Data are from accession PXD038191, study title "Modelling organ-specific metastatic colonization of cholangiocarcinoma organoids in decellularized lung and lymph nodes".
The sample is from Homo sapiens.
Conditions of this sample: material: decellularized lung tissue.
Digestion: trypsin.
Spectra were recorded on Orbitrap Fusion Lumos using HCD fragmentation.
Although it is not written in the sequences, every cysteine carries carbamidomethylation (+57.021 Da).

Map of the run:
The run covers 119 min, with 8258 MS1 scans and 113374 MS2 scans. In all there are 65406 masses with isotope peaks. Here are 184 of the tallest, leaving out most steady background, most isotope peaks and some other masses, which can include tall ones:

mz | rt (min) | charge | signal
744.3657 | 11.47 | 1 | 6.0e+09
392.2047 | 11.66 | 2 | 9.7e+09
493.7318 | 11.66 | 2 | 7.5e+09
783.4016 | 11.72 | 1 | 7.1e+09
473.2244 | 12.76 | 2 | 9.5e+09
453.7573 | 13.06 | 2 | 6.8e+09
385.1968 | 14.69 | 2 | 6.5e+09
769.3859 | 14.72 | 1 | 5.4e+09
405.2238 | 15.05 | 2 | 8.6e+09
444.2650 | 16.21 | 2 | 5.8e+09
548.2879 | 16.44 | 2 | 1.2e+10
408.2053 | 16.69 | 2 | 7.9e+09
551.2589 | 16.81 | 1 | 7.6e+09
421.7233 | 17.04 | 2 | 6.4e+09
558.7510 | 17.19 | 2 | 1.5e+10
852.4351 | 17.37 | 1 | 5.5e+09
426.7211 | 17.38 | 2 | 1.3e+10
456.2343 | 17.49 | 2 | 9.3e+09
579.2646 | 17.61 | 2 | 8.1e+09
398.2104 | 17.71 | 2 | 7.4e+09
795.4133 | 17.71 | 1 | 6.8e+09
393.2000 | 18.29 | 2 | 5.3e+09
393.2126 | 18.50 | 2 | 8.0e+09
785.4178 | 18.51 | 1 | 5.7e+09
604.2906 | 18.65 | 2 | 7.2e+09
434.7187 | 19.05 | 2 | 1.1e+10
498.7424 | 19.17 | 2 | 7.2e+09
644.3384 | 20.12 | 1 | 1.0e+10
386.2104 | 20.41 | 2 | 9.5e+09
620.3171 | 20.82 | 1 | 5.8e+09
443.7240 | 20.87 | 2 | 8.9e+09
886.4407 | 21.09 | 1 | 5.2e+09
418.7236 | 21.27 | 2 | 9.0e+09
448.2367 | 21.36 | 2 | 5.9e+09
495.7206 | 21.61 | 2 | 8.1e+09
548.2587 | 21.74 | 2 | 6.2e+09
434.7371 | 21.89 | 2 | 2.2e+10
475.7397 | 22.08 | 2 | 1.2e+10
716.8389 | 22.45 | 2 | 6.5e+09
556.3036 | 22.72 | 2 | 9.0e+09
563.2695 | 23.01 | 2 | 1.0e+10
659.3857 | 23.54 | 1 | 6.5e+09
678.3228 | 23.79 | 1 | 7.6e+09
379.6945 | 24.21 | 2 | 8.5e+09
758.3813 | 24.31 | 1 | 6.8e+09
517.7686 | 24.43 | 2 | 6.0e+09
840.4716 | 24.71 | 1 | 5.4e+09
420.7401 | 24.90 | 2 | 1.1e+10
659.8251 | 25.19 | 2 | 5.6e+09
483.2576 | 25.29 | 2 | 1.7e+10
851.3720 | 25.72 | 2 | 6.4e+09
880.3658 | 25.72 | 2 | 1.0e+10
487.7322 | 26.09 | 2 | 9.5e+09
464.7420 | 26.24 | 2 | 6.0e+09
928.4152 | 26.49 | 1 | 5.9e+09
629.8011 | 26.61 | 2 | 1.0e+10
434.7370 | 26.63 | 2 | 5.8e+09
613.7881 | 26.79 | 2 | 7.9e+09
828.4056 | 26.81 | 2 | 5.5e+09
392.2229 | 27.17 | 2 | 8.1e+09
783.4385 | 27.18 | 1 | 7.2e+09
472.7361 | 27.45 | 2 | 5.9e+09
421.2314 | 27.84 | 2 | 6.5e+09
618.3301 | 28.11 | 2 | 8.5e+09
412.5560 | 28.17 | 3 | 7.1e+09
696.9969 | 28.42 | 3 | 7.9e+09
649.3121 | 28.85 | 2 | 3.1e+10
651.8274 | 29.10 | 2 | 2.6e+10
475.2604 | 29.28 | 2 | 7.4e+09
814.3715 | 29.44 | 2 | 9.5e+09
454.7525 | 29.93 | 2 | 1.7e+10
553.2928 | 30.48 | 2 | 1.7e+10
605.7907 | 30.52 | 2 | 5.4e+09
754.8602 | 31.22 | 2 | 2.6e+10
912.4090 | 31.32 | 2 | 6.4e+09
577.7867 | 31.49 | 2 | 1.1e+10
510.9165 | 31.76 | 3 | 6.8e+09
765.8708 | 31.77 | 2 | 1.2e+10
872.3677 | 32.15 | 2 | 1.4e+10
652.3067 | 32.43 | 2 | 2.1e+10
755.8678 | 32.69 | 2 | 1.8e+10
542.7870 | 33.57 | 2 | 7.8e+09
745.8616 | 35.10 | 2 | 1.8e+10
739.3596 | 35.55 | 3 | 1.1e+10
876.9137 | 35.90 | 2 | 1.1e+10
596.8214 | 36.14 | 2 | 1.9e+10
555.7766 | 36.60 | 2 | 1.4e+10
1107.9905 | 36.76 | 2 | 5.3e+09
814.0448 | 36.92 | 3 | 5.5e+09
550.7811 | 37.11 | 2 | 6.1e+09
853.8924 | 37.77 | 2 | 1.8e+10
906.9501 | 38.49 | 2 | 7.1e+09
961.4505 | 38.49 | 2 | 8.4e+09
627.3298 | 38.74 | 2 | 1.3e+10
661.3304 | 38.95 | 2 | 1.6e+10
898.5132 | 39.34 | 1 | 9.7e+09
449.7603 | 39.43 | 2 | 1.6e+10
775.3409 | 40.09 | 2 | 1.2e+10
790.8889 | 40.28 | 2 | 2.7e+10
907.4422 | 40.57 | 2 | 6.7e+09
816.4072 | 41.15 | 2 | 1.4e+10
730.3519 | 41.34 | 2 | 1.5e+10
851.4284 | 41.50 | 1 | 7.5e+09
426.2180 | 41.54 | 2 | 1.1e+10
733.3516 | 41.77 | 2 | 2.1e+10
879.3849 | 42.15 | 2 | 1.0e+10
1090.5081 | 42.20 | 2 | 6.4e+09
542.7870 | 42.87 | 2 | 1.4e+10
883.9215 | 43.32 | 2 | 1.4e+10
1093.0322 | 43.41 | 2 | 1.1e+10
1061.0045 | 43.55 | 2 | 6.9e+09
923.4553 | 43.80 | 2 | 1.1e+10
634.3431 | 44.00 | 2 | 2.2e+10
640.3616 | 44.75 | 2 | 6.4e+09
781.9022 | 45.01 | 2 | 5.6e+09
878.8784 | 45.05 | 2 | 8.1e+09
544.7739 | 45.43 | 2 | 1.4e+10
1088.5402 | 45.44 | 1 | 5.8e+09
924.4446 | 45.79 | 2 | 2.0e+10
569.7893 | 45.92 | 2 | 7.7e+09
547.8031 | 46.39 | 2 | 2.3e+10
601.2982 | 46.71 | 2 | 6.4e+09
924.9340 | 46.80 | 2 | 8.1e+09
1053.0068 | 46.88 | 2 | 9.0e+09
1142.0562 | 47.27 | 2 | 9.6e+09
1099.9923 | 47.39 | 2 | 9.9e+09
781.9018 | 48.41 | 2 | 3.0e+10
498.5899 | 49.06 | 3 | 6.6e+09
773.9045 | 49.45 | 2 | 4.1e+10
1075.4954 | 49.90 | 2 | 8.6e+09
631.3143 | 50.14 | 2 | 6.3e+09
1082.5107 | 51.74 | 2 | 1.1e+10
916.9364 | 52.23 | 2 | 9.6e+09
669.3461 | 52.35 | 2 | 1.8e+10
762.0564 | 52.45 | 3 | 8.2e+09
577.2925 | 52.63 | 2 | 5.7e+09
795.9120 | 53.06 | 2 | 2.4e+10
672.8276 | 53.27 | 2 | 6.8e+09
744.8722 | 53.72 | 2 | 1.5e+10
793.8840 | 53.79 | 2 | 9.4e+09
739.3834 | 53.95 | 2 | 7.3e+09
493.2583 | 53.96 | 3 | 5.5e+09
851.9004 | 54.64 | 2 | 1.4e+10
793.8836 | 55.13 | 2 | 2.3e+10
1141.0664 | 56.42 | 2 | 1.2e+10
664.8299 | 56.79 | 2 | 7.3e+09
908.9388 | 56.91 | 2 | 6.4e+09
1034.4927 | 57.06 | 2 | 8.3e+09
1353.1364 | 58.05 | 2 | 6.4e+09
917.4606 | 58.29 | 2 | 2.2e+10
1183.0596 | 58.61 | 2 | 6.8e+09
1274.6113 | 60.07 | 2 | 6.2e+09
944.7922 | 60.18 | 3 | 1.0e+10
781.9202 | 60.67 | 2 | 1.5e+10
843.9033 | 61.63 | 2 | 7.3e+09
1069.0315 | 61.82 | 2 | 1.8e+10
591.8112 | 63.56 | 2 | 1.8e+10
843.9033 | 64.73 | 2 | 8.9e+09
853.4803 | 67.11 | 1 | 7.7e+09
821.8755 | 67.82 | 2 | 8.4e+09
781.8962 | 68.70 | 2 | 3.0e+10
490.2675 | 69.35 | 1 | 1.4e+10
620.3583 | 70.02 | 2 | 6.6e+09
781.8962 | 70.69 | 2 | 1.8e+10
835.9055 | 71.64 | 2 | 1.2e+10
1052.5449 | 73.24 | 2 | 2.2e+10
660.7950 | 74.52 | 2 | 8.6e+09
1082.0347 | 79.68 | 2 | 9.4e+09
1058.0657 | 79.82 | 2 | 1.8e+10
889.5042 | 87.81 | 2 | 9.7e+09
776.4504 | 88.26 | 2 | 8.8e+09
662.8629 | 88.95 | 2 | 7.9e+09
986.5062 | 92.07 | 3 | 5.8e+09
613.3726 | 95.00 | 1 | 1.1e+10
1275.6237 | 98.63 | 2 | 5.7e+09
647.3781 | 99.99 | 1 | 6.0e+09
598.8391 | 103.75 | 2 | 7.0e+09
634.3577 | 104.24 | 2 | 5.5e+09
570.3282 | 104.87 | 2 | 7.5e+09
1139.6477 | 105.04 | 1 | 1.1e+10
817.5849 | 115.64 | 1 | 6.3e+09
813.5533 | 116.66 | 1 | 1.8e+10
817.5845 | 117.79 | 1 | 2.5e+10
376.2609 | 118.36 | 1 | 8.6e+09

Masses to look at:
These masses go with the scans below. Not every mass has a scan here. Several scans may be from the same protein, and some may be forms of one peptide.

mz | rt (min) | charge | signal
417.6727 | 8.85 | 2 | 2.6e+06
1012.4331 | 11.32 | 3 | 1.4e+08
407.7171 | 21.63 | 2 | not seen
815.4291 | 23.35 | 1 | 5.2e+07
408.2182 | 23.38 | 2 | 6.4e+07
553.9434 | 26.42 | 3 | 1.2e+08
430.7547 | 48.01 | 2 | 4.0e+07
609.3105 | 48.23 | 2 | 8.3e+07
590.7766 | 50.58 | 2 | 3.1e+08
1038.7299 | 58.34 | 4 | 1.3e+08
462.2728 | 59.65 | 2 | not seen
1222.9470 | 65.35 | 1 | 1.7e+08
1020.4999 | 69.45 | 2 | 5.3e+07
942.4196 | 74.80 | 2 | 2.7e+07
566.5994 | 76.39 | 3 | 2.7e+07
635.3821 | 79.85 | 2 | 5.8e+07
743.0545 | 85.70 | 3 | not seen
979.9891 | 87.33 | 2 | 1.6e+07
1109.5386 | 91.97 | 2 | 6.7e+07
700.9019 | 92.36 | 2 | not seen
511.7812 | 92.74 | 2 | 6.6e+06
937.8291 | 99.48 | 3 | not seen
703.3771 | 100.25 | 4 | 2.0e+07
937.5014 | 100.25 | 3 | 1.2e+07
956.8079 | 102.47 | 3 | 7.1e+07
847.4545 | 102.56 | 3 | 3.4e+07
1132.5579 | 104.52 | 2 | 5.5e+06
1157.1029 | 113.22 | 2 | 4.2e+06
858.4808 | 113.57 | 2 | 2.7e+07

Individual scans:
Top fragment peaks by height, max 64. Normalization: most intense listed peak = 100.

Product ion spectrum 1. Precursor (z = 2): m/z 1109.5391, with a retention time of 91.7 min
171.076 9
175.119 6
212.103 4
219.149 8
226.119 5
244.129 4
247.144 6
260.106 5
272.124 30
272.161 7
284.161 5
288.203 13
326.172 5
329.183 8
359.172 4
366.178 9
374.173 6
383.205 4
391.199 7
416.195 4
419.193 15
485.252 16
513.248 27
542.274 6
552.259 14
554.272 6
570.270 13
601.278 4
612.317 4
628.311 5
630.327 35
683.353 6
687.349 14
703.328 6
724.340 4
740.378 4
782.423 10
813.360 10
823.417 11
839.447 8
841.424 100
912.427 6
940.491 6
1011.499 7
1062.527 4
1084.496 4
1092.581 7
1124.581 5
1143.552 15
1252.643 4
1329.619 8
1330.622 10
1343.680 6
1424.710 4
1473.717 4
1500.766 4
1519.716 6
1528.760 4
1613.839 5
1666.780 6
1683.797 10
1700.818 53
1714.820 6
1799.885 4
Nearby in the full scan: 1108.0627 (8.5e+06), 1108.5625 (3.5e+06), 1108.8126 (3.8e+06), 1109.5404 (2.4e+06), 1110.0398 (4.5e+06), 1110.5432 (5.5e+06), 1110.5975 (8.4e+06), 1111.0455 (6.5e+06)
Annotation: 244.129 is a(3), 260.106 is y(2)-18, 272.124 is b(3), 391.199 is a(4), 419.193 is b(4), 601.278 is int. PMESR, 1330.622 is b(12), 1343.680 is y(12), 1500.766 is a(14), 1528.760 is b(14), 1683.797 is y(15)-17, 1700.818 is y(15), 1799.885 is y(16)
Proposed peptide: GDVFVPMESRPDVVLQGNQM
Est. probability: 0.90
Alternative assignments: none close

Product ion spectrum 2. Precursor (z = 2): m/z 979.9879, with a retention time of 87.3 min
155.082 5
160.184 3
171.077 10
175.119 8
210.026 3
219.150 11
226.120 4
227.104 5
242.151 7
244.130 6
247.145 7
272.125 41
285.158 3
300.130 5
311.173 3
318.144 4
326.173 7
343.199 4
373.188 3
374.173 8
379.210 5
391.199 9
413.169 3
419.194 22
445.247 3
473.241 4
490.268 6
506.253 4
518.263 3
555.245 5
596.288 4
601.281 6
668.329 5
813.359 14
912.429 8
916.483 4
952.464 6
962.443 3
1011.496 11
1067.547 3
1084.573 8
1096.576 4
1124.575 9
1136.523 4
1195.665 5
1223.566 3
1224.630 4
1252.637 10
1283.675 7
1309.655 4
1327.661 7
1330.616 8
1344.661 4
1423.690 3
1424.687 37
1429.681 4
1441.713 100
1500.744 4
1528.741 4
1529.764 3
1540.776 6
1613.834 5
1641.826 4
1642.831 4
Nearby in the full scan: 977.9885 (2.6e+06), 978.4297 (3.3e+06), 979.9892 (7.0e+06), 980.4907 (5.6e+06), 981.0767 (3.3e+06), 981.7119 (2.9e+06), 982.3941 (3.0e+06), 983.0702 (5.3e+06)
Against scan 1, the neutral mass is about 259.10 Da lighter. The peaks in common include scan 1's b(3), b(4), b(12) and b(14). Shifted by that mass: scan 1's y(12) to 1084.573 (y(10) here), y(15) to 1441.713 (y(13) here), y(16) to 1540.776 (y(14) here).
Annotation: 219.150 is int. VF-28, 242.151 is int. LQ, 244.130 is a(3), 247.145 is int. VF, 272.125 is b(3), 300.130 is y(3)-18, 318.144 is y(3), 391.199 is a(4), 419.194 is b(4), 490.268 is y(9)-18(2+), 518.263 is b(5), 601.281 is int. PMESR, 962.443 is b(9), 1067.547 is y(10)-17, 1084.573 is y(10), 1330.616 is b(12), 1344.661 is y(12), 1423.690 is y(13)-18, 1424.687 is y(13)-17, 1429.681 is b(13), 1441.713 is y(13), 1528.741 is b(14), 1540.776 is y(14), 1613.834 is a(15), 1641.826 is b(15), 1642.831 is b(15) M+1
Proposed peptide: GDVFVPMESRPDVVLQGN
Est. probability: 0.99
Alternative assignments: none close

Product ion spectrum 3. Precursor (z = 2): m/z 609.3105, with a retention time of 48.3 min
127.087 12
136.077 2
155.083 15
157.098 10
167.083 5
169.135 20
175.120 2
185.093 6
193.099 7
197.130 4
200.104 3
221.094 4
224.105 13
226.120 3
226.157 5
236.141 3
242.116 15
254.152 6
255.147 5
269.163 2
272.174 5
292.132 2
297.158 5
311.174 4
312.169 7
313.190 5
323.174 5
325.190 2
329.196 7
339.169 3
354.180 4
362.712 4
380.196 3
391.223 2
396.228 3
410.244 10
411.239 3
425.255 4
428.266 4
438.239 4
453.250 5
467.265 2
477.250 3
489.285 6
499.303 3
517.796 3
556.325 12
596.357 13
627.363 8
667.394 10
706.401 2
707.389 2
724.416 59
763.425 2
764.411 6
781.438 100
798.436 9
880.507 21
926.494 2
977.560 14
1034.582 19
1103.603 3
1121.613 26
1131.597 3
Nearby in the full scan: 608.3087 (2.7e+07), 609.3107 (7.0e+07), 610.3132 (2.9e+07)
Annotation: 136.077 is imm Y, 175.120 is y(1), 193.099 is a(2), 221.094 is b(2), 255.147 is y(2)-17, 272.174 is y(2), 292.132 is b(3), 499.303 is y(4), 596.357 is y(5), 667.394 is y(6), 798.436 is y(7), 926.494 is y(8)
Proposed peptide: GYAQMAPVQPR
Est. probability: 0.90
Alternative assignments: none close

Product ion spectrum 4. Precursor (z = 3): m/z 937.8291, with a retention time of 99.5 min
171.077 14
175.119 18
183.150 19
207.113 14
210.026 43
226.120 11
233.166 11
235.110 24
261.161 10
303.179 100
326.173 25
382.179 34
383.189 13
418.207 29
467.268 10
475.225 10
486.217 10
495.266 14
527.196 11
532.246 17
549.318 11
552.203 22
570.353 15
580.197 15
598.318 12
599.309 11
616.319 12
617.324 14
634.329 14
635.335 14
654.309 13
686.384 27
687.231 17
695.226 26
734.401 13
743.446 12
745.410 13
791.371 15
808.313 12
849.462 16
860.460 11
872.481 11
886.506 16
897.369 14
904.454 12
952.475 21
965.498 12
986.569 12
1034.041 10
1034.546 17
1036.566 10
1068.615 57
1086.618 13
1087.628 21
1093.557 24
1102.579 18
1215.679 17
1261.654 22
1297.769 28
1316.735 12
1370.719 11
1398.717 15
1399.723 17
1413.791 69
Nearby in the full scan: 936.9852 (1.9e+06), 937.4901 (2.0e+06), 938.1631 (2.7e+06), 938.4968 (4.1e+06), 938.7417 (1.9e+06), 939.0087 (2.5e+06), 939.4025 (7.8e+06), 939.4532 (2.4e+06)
Annotation: 175.119 is y(1), 207.113 is a(2), 226.120 is int. QP, 233.166 is int. FL-28, 235.110 is b(2), 261.161 is int. FL, 303.179 is y(3), 326.173 is int. PVE, 382.179 is b(3), 418.207 is y(4), 467.268 is a(4), 486.217 is int. HGYQ, 495.266 is b(4), 743.446 is y(7), 745.410 is b(6), 872.481 is y(8), 965.498 is b(8), 1034.041 is y(19)(2+), 1034.546 is y(19)(2+) M+1, 1068.615 is y(10), 1093.557 is b(9), 1102.579 is y(20)(2+), 1215.679 is y(11), 1261.654 is b(11), 1316.735 is y(12), 1370.719 is a(12), 1398.717 is b(12), 1399.723 is b(12) M+1, 1413.791 is y(13)
Proposed peptide: YAFLLHGYQPAHPTFPVEVLIN(+0.98)AGR
Est. probability: 0.99
Alternative assignments: none close

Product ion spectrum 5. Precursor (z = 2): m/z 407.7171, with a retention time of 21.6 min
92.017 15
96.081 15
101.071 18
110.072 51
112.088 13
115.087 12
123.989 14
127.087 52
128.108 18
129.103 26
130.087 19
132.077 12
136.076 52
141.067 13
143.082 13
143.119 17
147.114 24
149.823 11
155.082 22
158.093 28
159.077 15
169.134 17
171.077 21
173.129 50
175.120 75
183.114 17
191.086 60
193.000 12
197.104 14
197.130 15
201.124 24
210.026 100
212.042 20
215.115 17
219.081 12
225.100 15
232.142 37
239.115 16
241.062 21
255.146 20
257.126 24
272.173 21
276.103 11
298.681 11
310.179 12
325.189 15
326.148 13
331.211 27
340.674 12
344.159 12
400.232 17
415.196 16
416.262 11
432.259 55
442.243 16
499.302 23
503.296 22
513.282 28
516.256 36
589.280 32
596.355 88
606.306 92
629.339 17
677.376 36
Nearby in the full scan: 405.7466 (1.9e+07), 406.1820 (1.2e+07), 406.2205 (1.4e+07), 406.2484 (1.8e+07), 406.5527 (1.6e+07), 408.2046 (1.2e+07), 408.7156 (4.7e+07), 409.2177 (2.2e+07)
Relative to scan 3, this peptide measures about 403.19 Da lighter. The peaks in common include that scan's y(1), y(2), y(4) and y(5).
Annotation: 101.071 is imm Q, 112.088 is imm R-17, 155.082 is b(2)-64, 158.093 is y(1)-17, 175.120 is y(1), 191.086 is a(2), 219.081 is b(2), 255.146 is y(2)-17, 272.173 is y(2), 298.681 is y(5)(2+), 325.189 is int. PVQ, 400.232 is y(3), 499.302 is y(4), 596.355 is y(5)
Proposed peptide: M(+15.99)APVQPR
Est. probability: 0.99
Alternative assignments: none close

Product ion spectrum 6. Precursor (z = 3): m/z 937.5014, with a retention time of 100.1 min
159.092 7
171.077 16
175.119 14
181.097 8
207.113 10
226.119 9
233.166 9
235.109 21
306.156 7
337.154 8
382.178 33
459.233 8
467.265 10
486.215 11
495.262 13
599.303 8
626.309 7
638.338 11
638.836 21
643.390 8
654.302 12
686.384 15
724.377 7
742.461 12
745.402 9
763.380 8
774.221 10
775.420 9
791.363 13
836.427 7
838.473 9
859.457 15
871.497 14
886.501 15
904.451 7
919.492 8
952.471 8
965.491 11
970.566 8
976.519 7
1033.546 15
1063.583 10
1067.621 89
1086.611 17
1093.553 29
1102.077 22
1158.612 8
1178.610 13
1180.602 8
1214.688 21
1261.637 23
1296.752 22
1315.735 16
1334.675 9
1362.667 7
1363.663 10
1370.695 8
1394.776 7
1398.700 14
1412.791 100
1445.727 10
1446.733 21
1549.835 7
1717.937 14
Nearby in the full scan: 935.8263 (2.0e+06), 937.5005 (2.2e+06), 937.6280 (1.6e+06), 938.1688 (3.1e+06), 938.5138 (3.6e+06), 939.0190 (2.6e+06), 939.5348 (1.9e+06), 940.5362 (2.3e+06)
Relative to scan 4, this peptide measures about 0.98 Da lighter. Shared peaks include scan 4's b(3), b(4), b(6), b(8), b(9), b(11), b(12) and y(1). Moved by the same mass: scan 4's y(7) to 742.461, y(8) to 871.497, y(10) to 1067.621, y(11) to 1214.688, y(12) to 1315.735.
Annotation: 175.119 is y(1), 207.113 is a(2), 226.119 is int. QP, 235.109 is b(2), 306.156 is int. PAH, 382.178 is b(3), 467.265 is a(4), 495.262 is b(4), 643.390 is y(6), 742.461 is y(7), 745.402 is b(6), 775.420 is y(14)(2+), 871.497 is y(8), 965.491 is b(8), 970.566 is y(9), 1033.546 is y(19)(2+), 1067.621 is y(10), 1093.553 is b(9), 1102.077 is y(20)(2+), 1158.612 is y(21)(2+), 1214.688 is y(11), 1261.637 is b(11), 1315.735 is y(12), 1370.695 is a(12), 1394.776 is y(13)-18, 1398.700 is b(12), 1412.791 is y(13), 1549.835 is y(14), 1717.937 is y(16)
Proposed peptide: YAFLLHGYQPAHPTFPVEVLINAGR
Est. probability: 0.99
Alternative assignments: none close

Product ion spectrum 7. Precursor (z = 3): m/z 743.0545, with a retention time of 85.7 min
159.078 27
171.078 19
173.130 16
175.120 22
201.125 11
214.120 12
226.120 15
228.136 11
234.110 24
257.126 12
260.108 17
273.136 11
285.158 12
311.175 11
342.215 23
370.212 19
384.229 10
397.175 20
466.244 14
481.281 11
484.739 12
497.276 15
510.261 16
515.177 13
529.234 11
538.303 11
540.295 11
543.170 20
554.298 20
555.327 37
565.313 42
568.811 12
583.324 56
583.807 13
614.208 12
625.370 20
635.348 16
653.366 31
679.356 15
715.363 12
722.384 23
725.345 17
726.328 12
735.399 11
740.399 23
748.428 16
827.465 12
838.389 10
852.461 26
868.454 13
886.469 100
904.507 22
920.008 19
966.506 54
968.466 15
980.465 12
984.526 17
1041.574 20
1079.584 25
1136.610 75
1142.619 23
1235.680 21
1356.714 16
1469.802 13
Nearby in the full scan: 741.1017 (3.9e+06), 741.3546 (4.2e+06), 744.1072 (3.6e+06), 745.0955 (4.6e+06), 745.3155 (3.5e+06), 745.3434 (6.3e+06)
Annotation: 175.120 is y(1), 260.108 is b(2), 735.399 is y(13)(2+), 827.465 is y(15)(2+), 904.507 is y(8), 920.008 is y(17)(2+), 968.466 is b(9)-18, 984.526 is y(18)(2+), 1041.574 is y(9), 1142.619 is y(10), 1356.714 is y(12), 1469.802 is y(13)
Proposed peptide: VCEGQALLDVTHSELTVTVR
Est. probability: 0.90
Alternative assignments: none close

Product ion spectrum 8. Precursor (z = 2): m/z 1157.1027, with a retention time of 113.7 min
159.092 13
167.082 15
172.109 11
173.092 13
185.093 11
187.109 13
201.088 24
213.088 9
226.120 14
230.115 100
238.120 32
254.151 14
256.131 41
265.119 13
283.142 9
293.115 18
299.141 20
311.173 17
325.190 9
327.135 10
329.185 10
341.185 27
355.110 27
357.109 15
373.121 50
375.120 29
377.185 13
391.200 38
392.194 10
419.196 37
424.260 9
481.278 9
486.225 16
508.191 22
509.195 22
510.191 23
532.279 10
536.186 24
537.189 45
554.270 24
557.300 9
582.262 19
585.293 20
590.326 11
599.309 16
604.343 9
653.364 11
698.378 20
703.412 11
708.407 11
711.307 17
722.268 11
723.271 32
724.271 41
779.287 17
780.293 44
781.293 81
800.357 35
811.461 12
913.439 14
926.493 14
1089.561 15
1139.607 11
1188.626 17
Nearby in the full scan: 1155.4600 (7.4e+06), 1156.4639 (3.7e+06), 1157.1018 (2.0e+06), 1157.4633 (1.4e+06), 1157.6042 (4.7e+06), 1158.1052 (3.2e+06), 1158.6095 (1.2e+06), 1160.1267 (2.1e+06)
Annotation: 201.088 is y(2)-18, 486.225 is b(5), 557.300 is a(6), 585.293 is b(6), 698.378 is b(7), 800.357 is y(7), 811.461 is b(8), 913.439 is y(8), 926.493 is b(9), 1089.561 is b(10), 1188.626 is b(11)
Proposed peptide: VEAEGVLLDYVVLLPSAYYEA
Est. probability: 0.90
Alternative assignments: none close

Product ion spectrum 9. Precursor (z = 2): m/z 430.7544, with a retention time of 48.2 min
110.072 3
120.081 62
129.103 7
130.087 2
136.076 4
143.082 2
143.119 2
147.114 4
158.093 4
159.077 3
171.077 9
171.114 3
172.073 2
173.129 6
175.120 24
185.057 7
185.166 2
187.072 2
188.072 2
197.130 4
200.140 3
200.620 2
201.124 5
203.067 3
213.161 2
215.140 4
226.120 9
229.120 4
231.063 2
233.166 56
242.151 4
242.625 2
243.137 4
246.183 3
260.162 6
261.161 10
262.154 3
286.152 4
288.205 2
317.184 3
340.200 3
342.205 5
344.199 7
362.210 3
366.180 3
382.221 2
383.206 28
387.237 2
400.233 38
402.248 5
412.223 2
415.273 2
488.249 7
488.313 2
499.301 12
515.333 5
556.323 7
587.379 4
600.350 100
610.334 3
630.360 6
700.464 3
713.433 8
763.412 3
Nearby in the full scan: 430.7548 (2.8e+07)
Annotation: 120.081 is imm F, 158.093 is y(1)-17, 173.129 is int. TV-28, 175.120 is y(1), 197.130 is int. VP, 201.124 is int. TV, 215.140 is int. IT, 226.120 is int. PQ, 233.166 is a(2), 261.161 is b(2), 286.152 is y(2)-17, 344.199 is b(3)-18, 362.210 is b(3), 382.221 is y(3)-18, 383.206 is y(3)-17, 400.233 is y(3), 499.301 is y(4), 600.350 is y(5), 713.433 is y(6)
Proposed peptide: FITVPQR
Est. probability: 0.99
Alternative assignments: none close

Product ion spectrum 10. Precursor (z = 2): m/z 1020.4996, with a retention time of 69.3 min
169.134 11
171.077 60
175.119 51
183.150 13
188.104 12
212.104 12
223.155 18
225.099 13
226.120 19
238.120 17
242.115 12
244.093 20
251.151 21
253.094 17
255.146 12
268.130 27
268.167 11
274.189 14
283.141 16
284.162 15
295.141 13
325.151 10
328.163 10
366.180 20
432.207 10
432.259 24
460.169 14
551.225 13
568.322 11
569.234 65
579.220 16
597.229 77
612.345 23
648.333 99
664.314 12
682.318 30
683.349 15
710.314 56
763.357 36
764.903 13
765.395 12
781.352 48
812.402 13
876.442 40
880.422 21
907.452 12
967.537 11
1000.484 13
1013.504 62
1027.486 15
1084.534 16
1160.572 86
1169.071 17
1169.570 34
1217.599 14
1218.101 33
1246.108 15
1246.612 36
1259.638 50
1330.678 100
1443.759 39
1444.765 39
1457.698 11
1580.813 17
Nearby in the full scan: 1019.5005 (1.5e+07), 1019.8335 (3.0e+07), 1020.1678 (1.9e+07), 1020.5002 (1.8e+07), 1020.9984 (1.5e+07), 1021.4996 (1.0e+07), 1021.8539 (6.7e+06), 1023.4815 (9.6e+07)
Annotation: 175.119 is y(1), 223.155 is int. HL-28, 225.099 is int. DH-28, 244.093 is int. QD, 251.151 is int. HL, 253.094 is int. DH, 274.189 is y(2), 366.180 is int. DHL, 432.259 is y(4), 460.169 is b(4), 569.234 is a(5), 579.220 is b(5)-18, 597.229 is b(5), 648.333 is y(6), 682.318 is a(6), 710.314 is b(6), 763.357 is y(7), 781.352 is b(7), 876.442 is y(8), 880.422 is b(8), 1013.504 is y(9), 1027.486 is b(9), 1160.572 is y(10), 1259.638 is y(11), 1330.678 is y(12), 1443.759 is y(13), 1444.765 is y(13) M+1, 1580.813 is y(14)
Proposed peptide: DTQDHLAVFHLDSEASVR
Est. probability: 0.99
Alternative assignments: none close

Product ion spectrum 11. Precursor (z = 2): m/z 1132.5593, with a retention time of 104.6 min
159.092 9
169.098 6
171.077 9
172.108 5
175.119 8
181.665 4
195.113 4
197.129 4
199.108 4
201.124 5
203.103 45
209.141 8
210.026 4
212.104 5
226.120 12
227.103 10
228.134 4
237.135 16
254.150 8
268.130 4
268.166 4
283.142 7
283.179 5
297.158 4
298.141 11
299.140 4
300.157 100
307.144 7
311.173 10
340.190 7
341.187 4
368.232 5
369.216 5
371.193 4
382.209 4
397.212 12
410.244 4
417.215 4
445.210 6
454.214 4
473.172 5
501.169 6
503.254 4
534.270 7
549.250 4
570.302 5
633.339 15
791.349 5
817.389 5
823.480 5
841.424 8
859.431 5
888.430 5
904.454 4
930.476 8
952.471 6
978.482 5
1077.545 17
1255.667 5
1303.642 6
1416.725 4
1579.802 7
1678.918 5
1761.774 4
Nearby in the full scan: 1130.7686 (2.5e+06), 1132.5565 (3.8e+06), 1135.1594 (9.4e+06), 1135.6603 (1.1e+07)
Annotation: 159.092 is imm W, 169.098 is int. AP, 195.113 is int. PP, 197.129 is int. VP, 199.108 is int. PE-28, 203.103 is y(2), 209.141 is a(2), 227.103 is int. PE, 237.135 is b(2), 268.166 is int. AVP, 297.158 is int. QAP, 298.141 is int. PEA, 300.157 is y(3), 340.190 is int. PEL, 371.193 is y(4), 397.212 is int. VPEA, 445.210 is int. PEAF, 503.254 is int. PELY, 534.270 is b(5), 549.250 is int. YWQA, 633.339 is b(6), 817.389 is int. PELYWQ, 841.424 is b(8)-18, 859.431 is b(8), 930.476 is b(9), 1077.545 is b(10), 1303.642 is b(12), 1416.725 is b(13), 1579.802 is b(14)
Proposed peptide: HVPEAVPEAFPELYWQAPPS
Est. probability: 0.99
Alternative assignments: none close

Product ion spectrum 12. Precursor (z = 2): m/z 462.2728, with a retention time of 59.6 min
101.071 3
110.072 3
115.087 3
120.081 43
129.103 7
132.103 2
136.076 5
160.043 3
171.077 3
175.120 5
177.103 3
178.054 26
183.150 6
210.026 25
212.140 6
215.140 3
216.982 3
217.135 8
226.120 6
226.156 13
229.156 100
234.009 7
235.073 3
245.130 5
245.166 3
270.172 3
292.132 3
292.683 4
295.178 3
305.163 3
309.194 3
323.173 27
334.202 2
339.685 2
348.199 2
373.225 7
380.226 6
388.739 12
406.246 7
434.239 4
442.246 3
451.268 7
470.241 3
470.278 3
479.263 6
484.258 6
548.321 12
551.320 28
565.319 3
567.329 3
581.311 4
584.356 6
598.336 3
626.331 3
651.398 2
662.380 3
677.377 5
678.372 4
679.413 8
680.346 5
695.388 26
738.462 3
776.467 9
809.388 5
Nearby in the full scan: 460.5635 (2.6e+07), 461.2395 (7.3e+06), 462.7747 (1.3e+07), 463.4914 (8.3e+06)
Annotation: 101.071 is imm Q, 120.081 is imm F, 132.103 is y(1), 217.135 is a(2), 226.120 is int. PQ, 226.156 is int. PK, 229.156 is y(2), 245.130 is b(2), 323.173 is int. PPQ, 339.685 is b(6)-17(2+), 348.199 is b(6)(2+), 373.225 is b(3), 380.226 is y(7)-17(2+), 388.739 is y(7)(2+), 451.268 is int. KPPQ, 470.278 is b(4), 548.321 is int. PKPPQ, 551.320 is y(5), 567.329 is b(5), 677.377 is b(6)-18, 679.413 is y(6), 695.388 is b(6), 776.467 is y(7)
Proposed peptide: FPKPPQPI
Est. probability: 0.99
Alternative assignments: none close

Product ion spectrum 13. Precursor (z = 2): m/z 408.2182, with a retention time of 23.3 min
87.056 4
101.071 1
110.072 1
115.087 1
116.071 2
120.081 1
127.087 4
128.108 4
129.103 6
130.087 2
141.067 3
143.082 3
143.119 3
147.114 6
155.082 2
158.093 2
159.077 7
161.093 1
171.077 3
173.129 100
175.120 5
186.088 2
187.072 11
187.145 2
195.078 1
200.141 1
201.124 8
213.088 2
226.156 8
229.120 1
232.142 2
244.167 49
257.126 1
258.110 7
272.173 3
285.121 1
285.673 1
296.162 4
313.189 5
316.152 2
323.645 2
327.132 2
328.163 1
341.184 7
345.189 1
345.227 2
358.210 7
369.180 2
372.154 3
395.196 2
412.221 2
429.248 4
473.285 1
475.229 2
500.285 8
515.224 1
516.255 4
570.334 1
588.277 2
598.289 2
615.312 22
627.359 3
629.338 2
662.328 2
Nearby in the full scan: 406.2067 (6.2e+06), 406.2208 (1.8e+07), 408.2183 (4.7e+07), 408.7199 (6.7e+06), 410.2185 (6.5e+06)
Annotation: 87.056 is imm N, 115.087 is int. AA-28, 129.103 is y(1)-18, 130.087 is y(1)-17, 143.082 is int. AA, 147.114 is y(1), 158.093 is int. AN-28, 159.077 is int. DA-28, 173.129 is a(2), 186.088 is int. AN, 187.072 is int. DA, 201.124 is b(2), 226.156 is y(2)-18, 229.120 is int. LD, 244.167 is y(2), 257.126 is int. AAN, 258.110 is int. DAA, 316.152 is b(3), 341.184 is y(3)-17, 358.210 is y(3), 369.180 is b(4)-18, 372.154 is int. DAAN, 412.221 is y(4)-17, 429.248 is y(4), 500.285 is y(5), 598.289 is y(6)-17, 615.312 is y(6)
Proposed peptide: SLDAANPK
Est. probability: 0.99
Alternative assignments: none close

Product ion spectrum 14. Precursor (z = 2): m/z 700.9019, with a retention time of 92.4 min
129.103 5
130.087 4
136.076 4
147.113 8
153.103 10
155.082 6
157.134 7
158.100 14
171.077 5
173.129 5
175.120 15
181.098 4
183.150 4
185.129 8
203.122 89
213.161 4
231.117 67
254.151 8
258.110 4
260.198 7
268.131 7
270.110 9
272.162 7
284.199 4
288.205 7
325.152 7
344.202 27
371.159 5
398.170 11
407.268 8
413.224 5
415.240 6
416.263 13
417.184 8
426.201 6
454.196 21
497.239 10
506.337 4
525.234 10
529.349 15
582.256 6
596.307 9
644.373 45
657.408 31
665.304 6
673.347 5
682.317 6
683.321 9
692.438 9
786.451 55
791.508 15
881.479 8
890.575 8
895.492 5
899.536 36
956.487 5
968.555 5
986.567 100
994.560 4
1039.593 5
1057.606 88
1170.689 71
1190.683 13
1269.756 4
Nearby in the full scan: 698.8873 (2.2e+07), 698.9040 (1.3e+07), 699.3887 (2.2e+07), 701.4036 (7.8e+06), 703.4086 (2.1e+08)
Annotation: 157.134 is int. LA-28, 175.120 is y(1), 185.129 is int. LA, 203.122 is a(2), 213.161 is int. VL, 231.117 is b(2), 254.151 is int. LAS-18, 258.110 is int. EQ, 272.162 is int. LAS, 284.199 is int. VLA, 288.205 is y(2), 344.202 is b(3), 415.240 is b(4), 416.263 is y(3), 529.349 is y(4), 657.408 is y(5), 786.451 is y(6), 899.536 is y(7), 968.555 is y(8)-18, 986.567 is y(8), 1039.593 is y(9)-18, 1057.606 is y(9), 1170.689 is y(10), 1269.756 is y(11)
Proposed peptide: MVLASLEQLQIR
Est. probability: 0.99
Alternative assignments: none close

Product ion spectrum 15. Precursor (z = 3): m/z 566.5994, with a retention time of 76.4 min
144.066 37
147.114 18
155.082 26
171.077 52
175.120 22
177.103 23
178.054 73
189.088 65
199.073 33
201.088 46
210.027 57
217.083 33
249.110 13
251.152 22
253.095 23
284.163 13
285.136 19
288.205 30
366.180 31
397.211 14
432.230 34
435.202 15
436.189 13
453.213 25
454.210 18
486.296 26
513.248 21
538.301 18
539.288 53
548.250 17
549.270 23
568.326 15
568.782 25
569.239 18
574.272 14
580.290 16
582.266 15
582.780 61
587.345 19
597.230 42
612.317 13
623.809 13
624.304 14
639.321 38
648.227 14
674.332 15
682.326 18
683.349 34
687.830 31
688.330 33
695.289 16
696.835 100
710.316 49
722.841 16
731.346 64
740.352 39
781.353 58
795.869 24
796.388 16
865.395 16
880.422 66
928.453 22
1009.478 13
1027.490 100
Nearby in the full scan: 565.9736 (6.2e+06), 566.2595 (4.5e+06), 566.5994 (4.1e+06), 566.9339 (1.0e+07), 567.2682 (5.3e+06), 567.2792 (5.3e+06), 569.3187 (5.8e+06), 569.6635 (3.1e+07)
Relative to scan 10, this peptide measures about 342.21 Da lighter. The peaks in common include that scan's b(5), b(6), b(7), b(8) and b(9).
Annotation: 189.088 is a(2), 199.073 is b(2)-18, 201.088 is y(2)-18, 217.083 is b(2), 251.152 is int. HL, 253.095 is int. DH, 285.136 is int. FH, 366.180 is int. DHL, 453.213 is int. HLDS, 513.248 is int. FHLD, 569.239 is a(5), 574.272 is b(10)-17(2+), 582.780 is b(10)(2+), 597.230 is b(5), 639.321 is b(11)(2+), 687.830 is b(12)-18(2+), 688.330 is b(12)-18(2+) M+1, 696.835 is b(12)(2+), 710.316 is b(6), 731.346 is b(13)-18(2+), 740.352 is b(13)(2+), 781.353 is b(7), 795.869 is b(14)-18(2+), 880.422 is b(8), 1009.478 is b(9)-18, 1027.490 is b(9)
Proposed peptide: DTQDHLAVFHLDSEA
Est. probability: 0.99
Alternative assignments: none close

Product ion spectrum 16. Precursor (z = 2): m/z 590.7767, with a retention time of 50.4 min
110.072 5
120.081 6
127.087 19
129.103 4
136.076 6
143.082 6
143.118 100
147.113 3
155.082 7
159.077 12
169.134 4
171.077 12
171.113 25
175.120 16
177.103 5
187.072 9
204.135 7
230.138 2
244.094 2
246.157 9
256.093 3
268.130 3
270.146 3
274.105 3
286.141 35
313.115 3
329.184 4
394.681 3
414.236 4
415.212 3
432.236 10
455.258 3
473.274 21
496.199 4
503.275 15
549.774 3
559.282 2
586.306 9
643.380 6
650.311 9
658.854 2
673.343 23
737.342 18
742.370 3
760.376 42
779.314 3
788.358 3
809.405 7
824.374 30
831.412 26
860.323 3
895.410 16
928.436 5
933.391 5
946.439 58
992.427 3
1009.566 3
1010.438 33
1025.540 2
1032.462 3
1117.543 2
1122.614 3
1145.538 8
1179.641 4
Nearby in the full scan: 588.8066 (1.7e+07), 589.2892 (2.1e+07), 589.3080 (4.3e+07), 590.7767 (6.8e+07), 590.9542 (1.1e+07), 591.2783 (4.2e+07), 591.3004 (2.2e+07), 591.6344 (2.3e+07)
Annotation: 143.118 is a(2), 159.077 is int. AS, 171.113 is b(2), 175.120 is y(1), 187.072 is int. N(+0.98)A, 246.157 is y(2), 256.093 is int. N(+0.98)AS-18, 268.130 is b(3)-18, 274.105 is int. N(+0.98)AS, 286.141 is b(3), 415.212 is y(3)-17, 432.236 is y(3), 503.275 is y(4), 650.311 is y(5), 673.343 is y(6)-64, 737.342 is y(6), 760.376 is y(7)-64, 824.374 is y(7), 831.412 is y(8)-64, 895.410 is y(8), 946.439 is y(9)-64, 992.427 is y(9)-18, 1010.438 is y(9)
Proposed peptide: GIN(+0.98)ASSM(+15.99)AWAR
Est. probability: 0.99
Alternative assignments: none close

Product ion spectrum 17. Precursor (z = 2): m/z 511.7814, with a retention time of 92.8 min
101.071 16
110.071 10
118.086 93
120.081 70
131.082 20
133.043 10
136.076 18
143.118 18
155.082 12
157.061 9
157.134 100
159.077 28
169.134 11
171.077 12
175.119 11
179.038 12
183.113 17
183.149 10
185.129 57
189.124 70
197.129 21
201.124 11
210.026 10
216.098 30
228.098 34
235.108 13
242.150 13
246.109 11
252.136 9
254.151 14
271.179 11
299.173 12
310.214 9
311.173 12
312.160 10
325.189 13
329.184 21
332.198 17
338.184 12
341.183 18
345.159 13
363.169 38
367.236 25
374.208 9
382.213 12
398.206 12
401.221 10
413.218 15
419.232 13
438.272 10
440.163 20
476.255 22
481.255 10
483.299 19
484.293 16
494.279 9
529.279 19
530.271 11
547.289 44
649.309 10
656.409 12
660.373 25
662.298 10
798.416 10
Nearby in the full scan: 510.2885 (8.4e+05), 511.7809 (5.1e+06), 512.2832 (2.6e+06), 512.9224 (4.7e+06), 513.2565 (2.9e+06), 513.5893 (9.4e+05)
Annotation: 101.071 is imm Q, 118.086 is y(1), 120.081 is imm F, 131.082 is int. SA-28, 157.134 is a(2), 159.077 is int. SA, 183.113 is int. IS-18, 185.129 is b(2), 189.124 is y(2), 201.124 is int. IS, 216.098 is int. SQ, 228.098 is int. SSA-18, 235.108 is int. FS, 242.150 is int. QI, 246.109 is int. SSA, 311.173 is int. SQI-18, 329.184 is int. SQI, 332.198 is b(3), 345.159 is int. FSQ-18, 363.169 is int. FSQ, 401.221 is b(4)-18, 419.232 is b(4), 476.255 is int. LFSQ, 529.279 is b(5)-18, 547.289 is b(5), 660.373 is b(6)
Proposed peptide: ALFSQISSAV
Est. probability: 0.99
Alternative assignments: none close

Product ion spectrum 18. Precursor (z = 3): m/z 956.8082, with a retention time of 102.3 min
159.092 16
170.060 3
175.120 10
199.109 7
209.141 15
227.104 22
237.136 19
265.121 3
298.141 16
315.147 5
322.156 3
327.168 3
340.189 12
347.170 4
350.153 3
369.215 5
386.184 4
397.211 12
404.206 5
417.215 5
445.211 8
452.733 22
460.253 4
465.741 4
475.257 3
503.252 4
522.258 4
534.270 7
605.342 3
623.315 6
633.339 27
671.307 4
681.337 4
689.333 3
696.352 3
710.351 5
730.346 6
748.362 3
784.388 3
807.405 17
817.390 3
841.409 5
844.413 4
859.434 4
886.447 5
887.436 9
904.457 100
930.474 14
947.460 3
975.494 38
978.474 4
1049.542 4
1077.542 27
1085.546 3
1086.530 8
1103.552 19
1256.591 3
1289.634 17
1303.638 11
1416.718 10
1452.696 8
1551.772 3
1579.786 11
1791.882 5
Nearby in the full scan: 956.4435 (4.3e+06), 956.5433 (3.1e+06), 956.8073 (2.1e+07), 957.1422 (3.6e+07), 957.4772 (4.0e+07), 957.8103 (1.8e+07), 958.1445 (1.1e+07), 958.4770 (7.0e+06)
Compared with scan 11, this peptide measures about 604.30 Da heavier. The peaks in common include that scan's b(5), b(6), b(8), b(9), b(10), b(12), b(13) and b(14). Moved by the same mass: scan 11's y(2) to 807.405 (y(7) here), y(3) to 904.457 (y(8) here), y(4) to 975.494 (y(9) here).
Annotation: 159.092 is imm W, 175.120 is y(1), 199.109 is int. PE-28, 209.141 is a(2), 227.104 is int. PE, 237.136 is b(2), 298.141 is int. PEA, 315.147 is int. WQ, 322.156 is int. YW-28, 340.189 is int. PEL, 347.170 is y(3), 350.153 is int. YW, 386.184 is int. WQA, 397.211 is int. VPEA, 404.206 is y(7)(2+), 445.211 is int. PEAF, 452.733 is y(8)(2+), 460.253 is y(4), 465.741 is b(9)(2+), 503.252 is int. PELY, 534.270 is b(5), 605.342 is a(6), 623.315 is y(5), 633.339 is b(6), 671.307 is int. PEAFPE, 689.333 is int. PELYW, 710.351 is y(6), 807.405 is y(7), 817.390 is int. PELYWQ, 859.434 is b(8), 886.447 is y(8)-18, 887.436 is y(8)-17, 904.457 is y(8), 930.474 is b(9), 947.460 is b(16)(2+), 975.494 is y(9), 1049.542 is a(10), 1077.542 is b(10), 1085.546 is y(10)-18, 1086.530 is y(10)-17, 1103.552 is y(10), 1289.634 is y(11), 1303.638 is b(12), 1416.718 is b(13), 1452.696 is y(12), 1579.786 is b(14), 1791.882 is y(15)
Proposed peptide: HVPEAVPEAFPELYWQAPPSYLGDR
Est. probability: 0.99
Alternative assignments: none close

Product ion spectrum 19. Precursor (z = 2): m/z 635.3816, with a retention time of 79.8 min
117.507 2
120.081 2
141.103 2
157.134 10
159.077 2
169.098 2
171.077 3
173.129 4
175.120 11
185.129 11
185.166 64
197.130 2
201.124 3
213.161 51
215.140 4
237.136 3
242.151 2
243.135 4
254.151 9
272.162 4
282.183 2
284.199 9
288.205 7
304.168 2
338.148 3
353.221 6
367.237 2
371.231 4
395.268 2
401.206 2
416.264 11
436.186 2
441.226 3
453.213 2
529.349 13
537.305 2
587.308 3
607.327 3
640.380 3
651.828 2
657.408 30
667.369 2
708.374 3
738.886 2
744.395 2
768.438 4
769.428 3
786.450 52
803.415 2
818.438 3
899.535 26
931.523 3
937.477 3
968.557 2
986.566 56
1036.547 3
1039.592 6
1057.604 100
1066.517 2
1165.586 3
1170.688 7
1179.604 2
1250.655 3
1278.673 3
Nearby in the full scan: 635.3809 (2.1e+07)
Compared with scan 14, this peptide measures about 131.04 Da lighter. The peaks in common include that scan's y(3), y(4), y(5), y(6), y(7), y(8), y(9) and y(10). Moved by the same mass: scan 14's b(3) to 213.161 (b(2) here), b(4) to 284.199 (b(3) here).
Annotation: 157.134 is int. LA-28, 159.077 is int. AS, 173.129 is int. SL-28, 175.120 is y(1), 185.129 is int. LA, 185.166 is a(2), 201.124 is int. SL, 213.161 is b(2), 215.140 is int. LE-28, 242.151 is int. QL, 243.135 is int. LE, 254.151 is int. LAS-18, 272.162 is int. LAS, 284.199 is b(3), 288.205 is y(2), 353.221 is b(4)-18, 371.231 is b(4), 401.206 is int. ASLE, 416.264 is y(3), 529.349 is y(4), 640.380 is y(5)-17, 657.408 is y(5), 768.438 is y(6)-18, 769.428 is y(6)-17, 786.450 is y(6), 899.535 is y(7), 968.557 is y(8)-18, 986.566 is y(8), 1039.592 is y(9)-18, 1057.604 is y(9), 1170.688 is y(10)
Proposed peptide: VLASLEQLQIR
Est. probability: 0.99
Alternative assignments: none close

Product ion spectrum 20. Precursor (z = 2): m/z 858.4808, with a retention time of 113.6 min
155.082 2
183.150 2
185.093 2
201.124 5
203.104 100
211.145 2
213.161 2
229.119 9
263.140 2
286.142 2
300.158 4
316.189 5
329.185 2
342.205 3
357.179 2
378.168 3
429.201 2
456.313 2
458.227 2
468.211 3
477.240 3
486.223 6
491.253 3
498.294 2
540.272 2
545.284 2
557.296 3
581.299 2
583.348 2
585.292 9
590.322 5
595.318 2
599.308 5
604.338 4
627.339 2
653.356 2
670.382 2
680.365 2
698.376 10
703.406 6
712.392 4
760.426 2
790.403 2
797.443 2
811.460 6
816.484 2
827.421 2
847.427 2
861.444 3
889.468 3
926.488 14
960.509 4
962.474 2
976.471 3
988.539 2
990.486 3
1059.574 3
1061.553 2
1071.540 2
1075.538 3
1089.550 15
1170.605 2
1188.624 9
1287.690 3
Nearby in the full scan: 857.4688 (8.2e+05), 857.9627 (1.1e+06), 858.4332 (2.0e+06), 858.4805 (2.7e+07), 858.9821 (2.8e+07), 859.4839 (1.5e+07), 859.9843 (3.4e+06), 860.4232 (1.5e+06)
Relative to scan 8, the neutral mass is about 597.24 Da lighter. Recurring here: scan 8's b(5), b(6), b(7), b(8), b(9), b(10) and b(11). Moved by the same mass: scan 8's y(8) to 316.189 (y(3) here).
Annotation: 183.150 is int. LP-28, 185.093 is y(2)-18, 201.124 is a(2), 203.104 is y(2), 211.145 is int. LP, 213.161 is int. VL, 229.119 is b(2), 263.140 is int. YV, 286.142 is int. EGV, 300.158 is b(3), 316.189 is y(3), 342.205 is int. LLD, 357.179 is int. AEGV, 378.168 is int. DYV, 429.201 is b(4), 458.227 is a(5), 468.211 is b(5)-18, 477.240 is int. DYVV, 486.223 is b(5), 491.253 is int. LDYV, 557.296 is a(6), 585.292 is b(6), 670.382 is a(7), 680.365 is b(7)-18, 698.376 is b(7), 811.460 is b(8), 926.488 is b(9), 1061.553 is a(10), 1071.540 is b(10)-18, 1089.550 is b(10), 1170.605 is b(11)-18, 1188.624 is b(11), 1287.690 is b(12)
Proposed peptide: VEAEGVLLDYVVLLPS
Est. probability: 0.99
Alternative assignments: none close

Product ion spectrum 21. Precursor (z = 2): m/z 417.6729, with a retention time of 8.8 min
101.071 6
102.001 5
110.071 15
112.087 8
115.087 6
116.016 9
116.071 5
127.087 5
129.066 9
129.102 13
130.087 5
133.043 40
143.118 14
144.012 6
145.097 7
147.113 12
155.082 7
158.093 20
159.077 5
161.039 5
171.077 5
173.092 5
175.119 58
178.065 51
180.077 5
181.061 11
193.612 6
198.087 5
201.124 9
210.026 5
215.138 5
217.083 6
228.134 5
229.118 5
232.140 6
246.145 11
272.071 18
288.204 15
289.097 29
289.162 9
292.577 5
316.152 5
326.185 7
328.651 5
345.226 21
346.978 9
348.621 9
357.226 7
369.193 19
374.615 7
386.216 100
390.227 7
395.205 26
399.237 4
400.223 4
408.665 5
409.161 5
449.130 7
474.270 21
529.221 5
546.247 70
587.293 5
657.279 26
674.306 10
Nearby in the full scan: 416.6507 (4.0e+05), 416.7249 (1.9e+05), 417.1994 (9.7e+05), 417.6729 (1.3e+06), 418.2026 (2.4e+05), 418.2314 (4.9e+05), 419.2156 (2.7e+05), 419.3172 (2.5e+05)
Annotation: 101.071 is imm Q, 112.087 is imm R-17, 127.087 is int. PG-28, 133.043 is a(1), 155.082 is int. PG, 158.093 is y(1)-17, 175.119 is y(1), 193.612 is y(4)(2+), 232.140 is y(2), 272.071 is b(2)-17, 289.097 is b(2), 289.162 is y(3), 369.193 is y(4)-17, 386.216 is y(4), 408.665 is precursor-18(2+), 409.161 is precursor-17(2+), 449.130 is b(3), 529.221 is y(5)-17, 546.247 is y(5), 657.279 is y(6)-17, 674.306 is y(6)
Proposed peptide: CQCPGGR
Est. probability: 0.99
Alternative assignments: none close

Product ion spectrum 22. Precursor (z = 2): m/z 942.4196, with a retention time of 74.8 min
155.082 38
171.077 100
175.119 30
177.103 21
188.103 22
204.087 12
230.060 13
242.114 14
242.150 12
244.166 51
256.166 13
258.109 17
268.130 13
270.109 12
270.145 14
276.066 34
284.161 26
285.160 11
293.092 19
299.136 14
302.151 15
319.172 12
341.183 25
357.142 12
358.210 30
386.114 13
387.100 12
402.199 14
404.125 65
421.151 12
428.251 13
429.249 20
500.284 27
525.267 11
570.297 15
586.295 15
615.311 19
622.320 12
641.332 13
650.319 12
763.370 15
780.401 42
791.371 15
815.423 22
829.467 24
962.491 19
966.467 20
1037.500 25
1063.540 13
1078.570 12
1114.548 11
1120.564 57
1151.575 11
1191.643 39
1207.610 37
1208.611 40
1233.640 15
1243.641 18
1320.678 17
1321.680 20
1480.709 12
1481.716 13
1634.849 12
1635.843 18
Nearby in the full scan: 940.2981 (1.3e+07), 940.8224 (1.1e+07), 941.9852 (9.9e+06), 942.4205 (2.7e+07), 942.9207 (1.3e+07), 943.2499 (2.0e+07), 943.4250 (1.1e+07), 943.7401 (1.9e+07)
Against scan 13, this peptide measures about 1068.40 Da heavier. Shared peaks include scan 13's y(2), y(3), y(4), y(5) and y(6).
Annotation: 244.166 is y(2), 258.109 is int. DAA, 276.066 is b(2), 341.183 is y(3)-17, 358.210 is y(3), 386.114 is b(3)-18, 387.100 is b(3)-17, 404.125 is b(3), 429.249 is y(4), 500.284 is y(5), 615.311 is y(6), 815.423 is y(8), 962.491 is y(9), 1063.540 is y(10), 1120.564 is y(11), 1233.640 is y(12), 1320.678 is y(13), 1321.680 is y(13) M+1, 1480.709 is y(14), 1481.716 is y(14) M+1
Proposed peptide: CDQCSLGTFSLDAANPK
Est. probability: 0.99
Alternative assignments: none close

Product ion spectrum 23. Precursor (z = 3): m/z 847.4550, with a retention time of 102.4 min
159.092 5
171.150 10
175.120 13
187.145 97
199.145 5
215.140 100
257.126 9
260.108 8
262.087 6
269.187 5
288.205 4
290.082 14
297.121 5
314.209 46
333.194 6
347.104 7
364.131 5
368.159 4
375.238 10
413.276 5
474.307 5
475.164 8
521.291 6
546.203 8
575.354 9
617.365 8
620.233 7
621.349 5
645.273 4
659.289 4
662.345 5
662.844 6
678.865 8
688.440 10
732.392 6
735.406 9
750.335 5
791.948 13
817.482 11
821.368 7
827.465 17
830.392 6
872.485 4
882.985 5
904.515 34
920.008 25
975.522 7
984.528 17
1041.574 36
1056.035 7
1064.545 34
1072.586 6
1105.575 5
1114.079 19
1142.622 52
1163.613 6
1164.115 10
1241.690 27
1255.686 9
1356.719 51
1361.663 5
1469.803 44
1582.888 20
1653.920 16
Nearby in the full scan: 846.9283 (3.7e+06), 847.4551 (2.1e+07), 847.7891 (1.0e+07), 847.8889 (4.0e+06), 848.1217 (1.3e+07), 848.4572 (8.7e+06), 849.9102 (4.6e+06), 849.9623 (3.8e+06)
Against scan 7, the neutral mass is about 313.20 Da heavier. Recurring here: that scan's y(9), y(10), y(12), y(13), y(13)(2+), y(15)(2+), y(17)(2+) and y(18)(2+).
Annotation: 171.150 is int. VV-28, 175.120 is y(1), 187.145 is a(2), 199.145 is int. VV, 215.140 is b(2), 257.126 is int. GQA, 260.108 is int. VC, 262.087 is int. CE-28, 290.082 is int. CE, 314.209 is b(3), 347.104 is int. CEG, 375.238 is y(3), 413.276 is b(4), 474.307 is y(4), 475.164 is int. CEGQ, 521.291 is y(9)(2+), 575.354 is y(5), 621.349 is y(11)(2+), 678.865 is y(12)(2+), 688.440 is y(6), 735.406 is y(13)(2+), 791.948 is y(14)(2+), 817.482 is y(7), 827.465 is y(15)(2+), 882.985 is y(16)-17(2+), 904.515 is y(8), 920.008 is y(17)(2+), 975.522 is y(18)-18(2+), 984.528 is y(18)(2+), 1041.574 is y(9), 1056.035 is y(19)-17(2+), 1064.545 is y(19)(2+), 1105.575 is y(20)-17(2+), 1114.079 is y(20)(2+), 1142.622 is y(10), 1163.613 is y(21)(2+), 1164.115 is y(21)(2+) M+1, 1241.690 is y(11), 1356.719 is y(12), 1469.803 is y(13), 1582.888 is y(14), 1653.920 is y(15)
Proposed peptide: TLVVCEGQALLDVTHSELTVTVR
Est. probability: 0.99
Alternative assignments: none close

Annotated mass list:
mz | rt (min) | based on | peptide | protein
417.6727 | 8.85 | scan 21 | CQCPGGR | LAMA5
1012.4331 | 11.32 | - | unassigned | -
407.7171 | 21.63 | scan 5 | M(+15.99)APVQPR | LAMA5
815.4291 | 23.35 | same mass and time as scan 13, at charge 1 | SLDAANPK | LAMA5
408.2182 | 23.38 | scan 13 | SLDAANPK | LAMA5
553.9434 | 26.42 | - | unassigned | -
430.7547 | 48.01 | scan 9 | FITVPQR | LAMA5
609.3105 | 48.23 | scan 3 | GYAQMAPVQPR | LAMA5
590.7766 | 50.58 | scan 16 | GIN(+0.98)ASSM(+15.99)AWAR | LAMA5
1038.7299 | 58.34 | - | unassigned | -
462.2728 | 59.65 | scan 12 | FPKPPQPI | LAMA5
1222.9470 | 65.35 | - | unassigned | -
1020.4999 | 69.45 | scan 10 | DTQDHLAVFHLDSEASVR | LAMA5
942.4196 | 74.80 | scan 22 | CDQCSLGTFSLDAANPK | LAMA5
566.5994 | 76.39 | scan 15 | DTQDHLAVFHLDSEA | LAMA5
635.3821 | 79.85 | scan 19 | VLASLEQLQIR | LAMA5
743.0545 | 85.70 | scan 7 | VCEGQALLDVTHSELTVTVR | LAMA5
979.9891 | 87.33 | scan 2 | GDVFVPMESRPDVVLQGN | LAMA5
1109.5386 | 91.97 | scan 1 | GDVFVPMESRPDVVLQGNQM | LAMA5
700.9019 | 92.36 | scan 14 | MVLASLEQLQIR | LAMA5
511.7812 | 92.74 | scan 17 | ALFSQISSAV | LAMA5
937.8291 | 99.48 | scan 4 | YAFLLHGYQPAHPTFPVEVLIN(+0.98)AGR | LAMA5
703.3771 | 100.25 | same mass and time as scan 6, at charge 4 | YAFLLHGYQPAHPTFPVEVLINAGR | LAMA5
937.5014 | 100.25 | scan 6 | YAFLLHGYQPAHPTFPVEVLINAGR | LAMA5
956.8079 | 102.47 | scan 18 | HVPEAVPEAFPELYWQAPPSYLGDR | LAMA5
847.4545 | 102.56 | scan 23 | TLVVCEGQALLDVTHSELTVTVR | LAMA5
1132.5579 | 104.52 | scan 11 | HVPEAVPEAFPELYWQAPPS | LAMA5
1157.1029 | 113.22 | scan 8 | VEAEGVLLDYVVLLPSAYYEA | LAMA5
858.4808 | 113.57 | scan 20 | VEAEGVLLDYVVLLPS | LAMA5

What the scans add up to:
- Scans 1, 2, 3, 4, 5, 6, 7, 8, 9, 10, 11, 12, 13, 14, 15, 16, 17, 18, 19, 20, 21, 22 and 23: 22 peptides of Laminin subunit alpha-5 (LAMA5, O15230). These scans cover residues 905-915, 977-983, 1000-1020, 1157-1174, 1225-1232, 1299-1323, 1342-1364, 1607-1623, 1680-1704, 1723-1742, 1785-1806, 2117-2123 and 2194-2204 of its 3695 residues.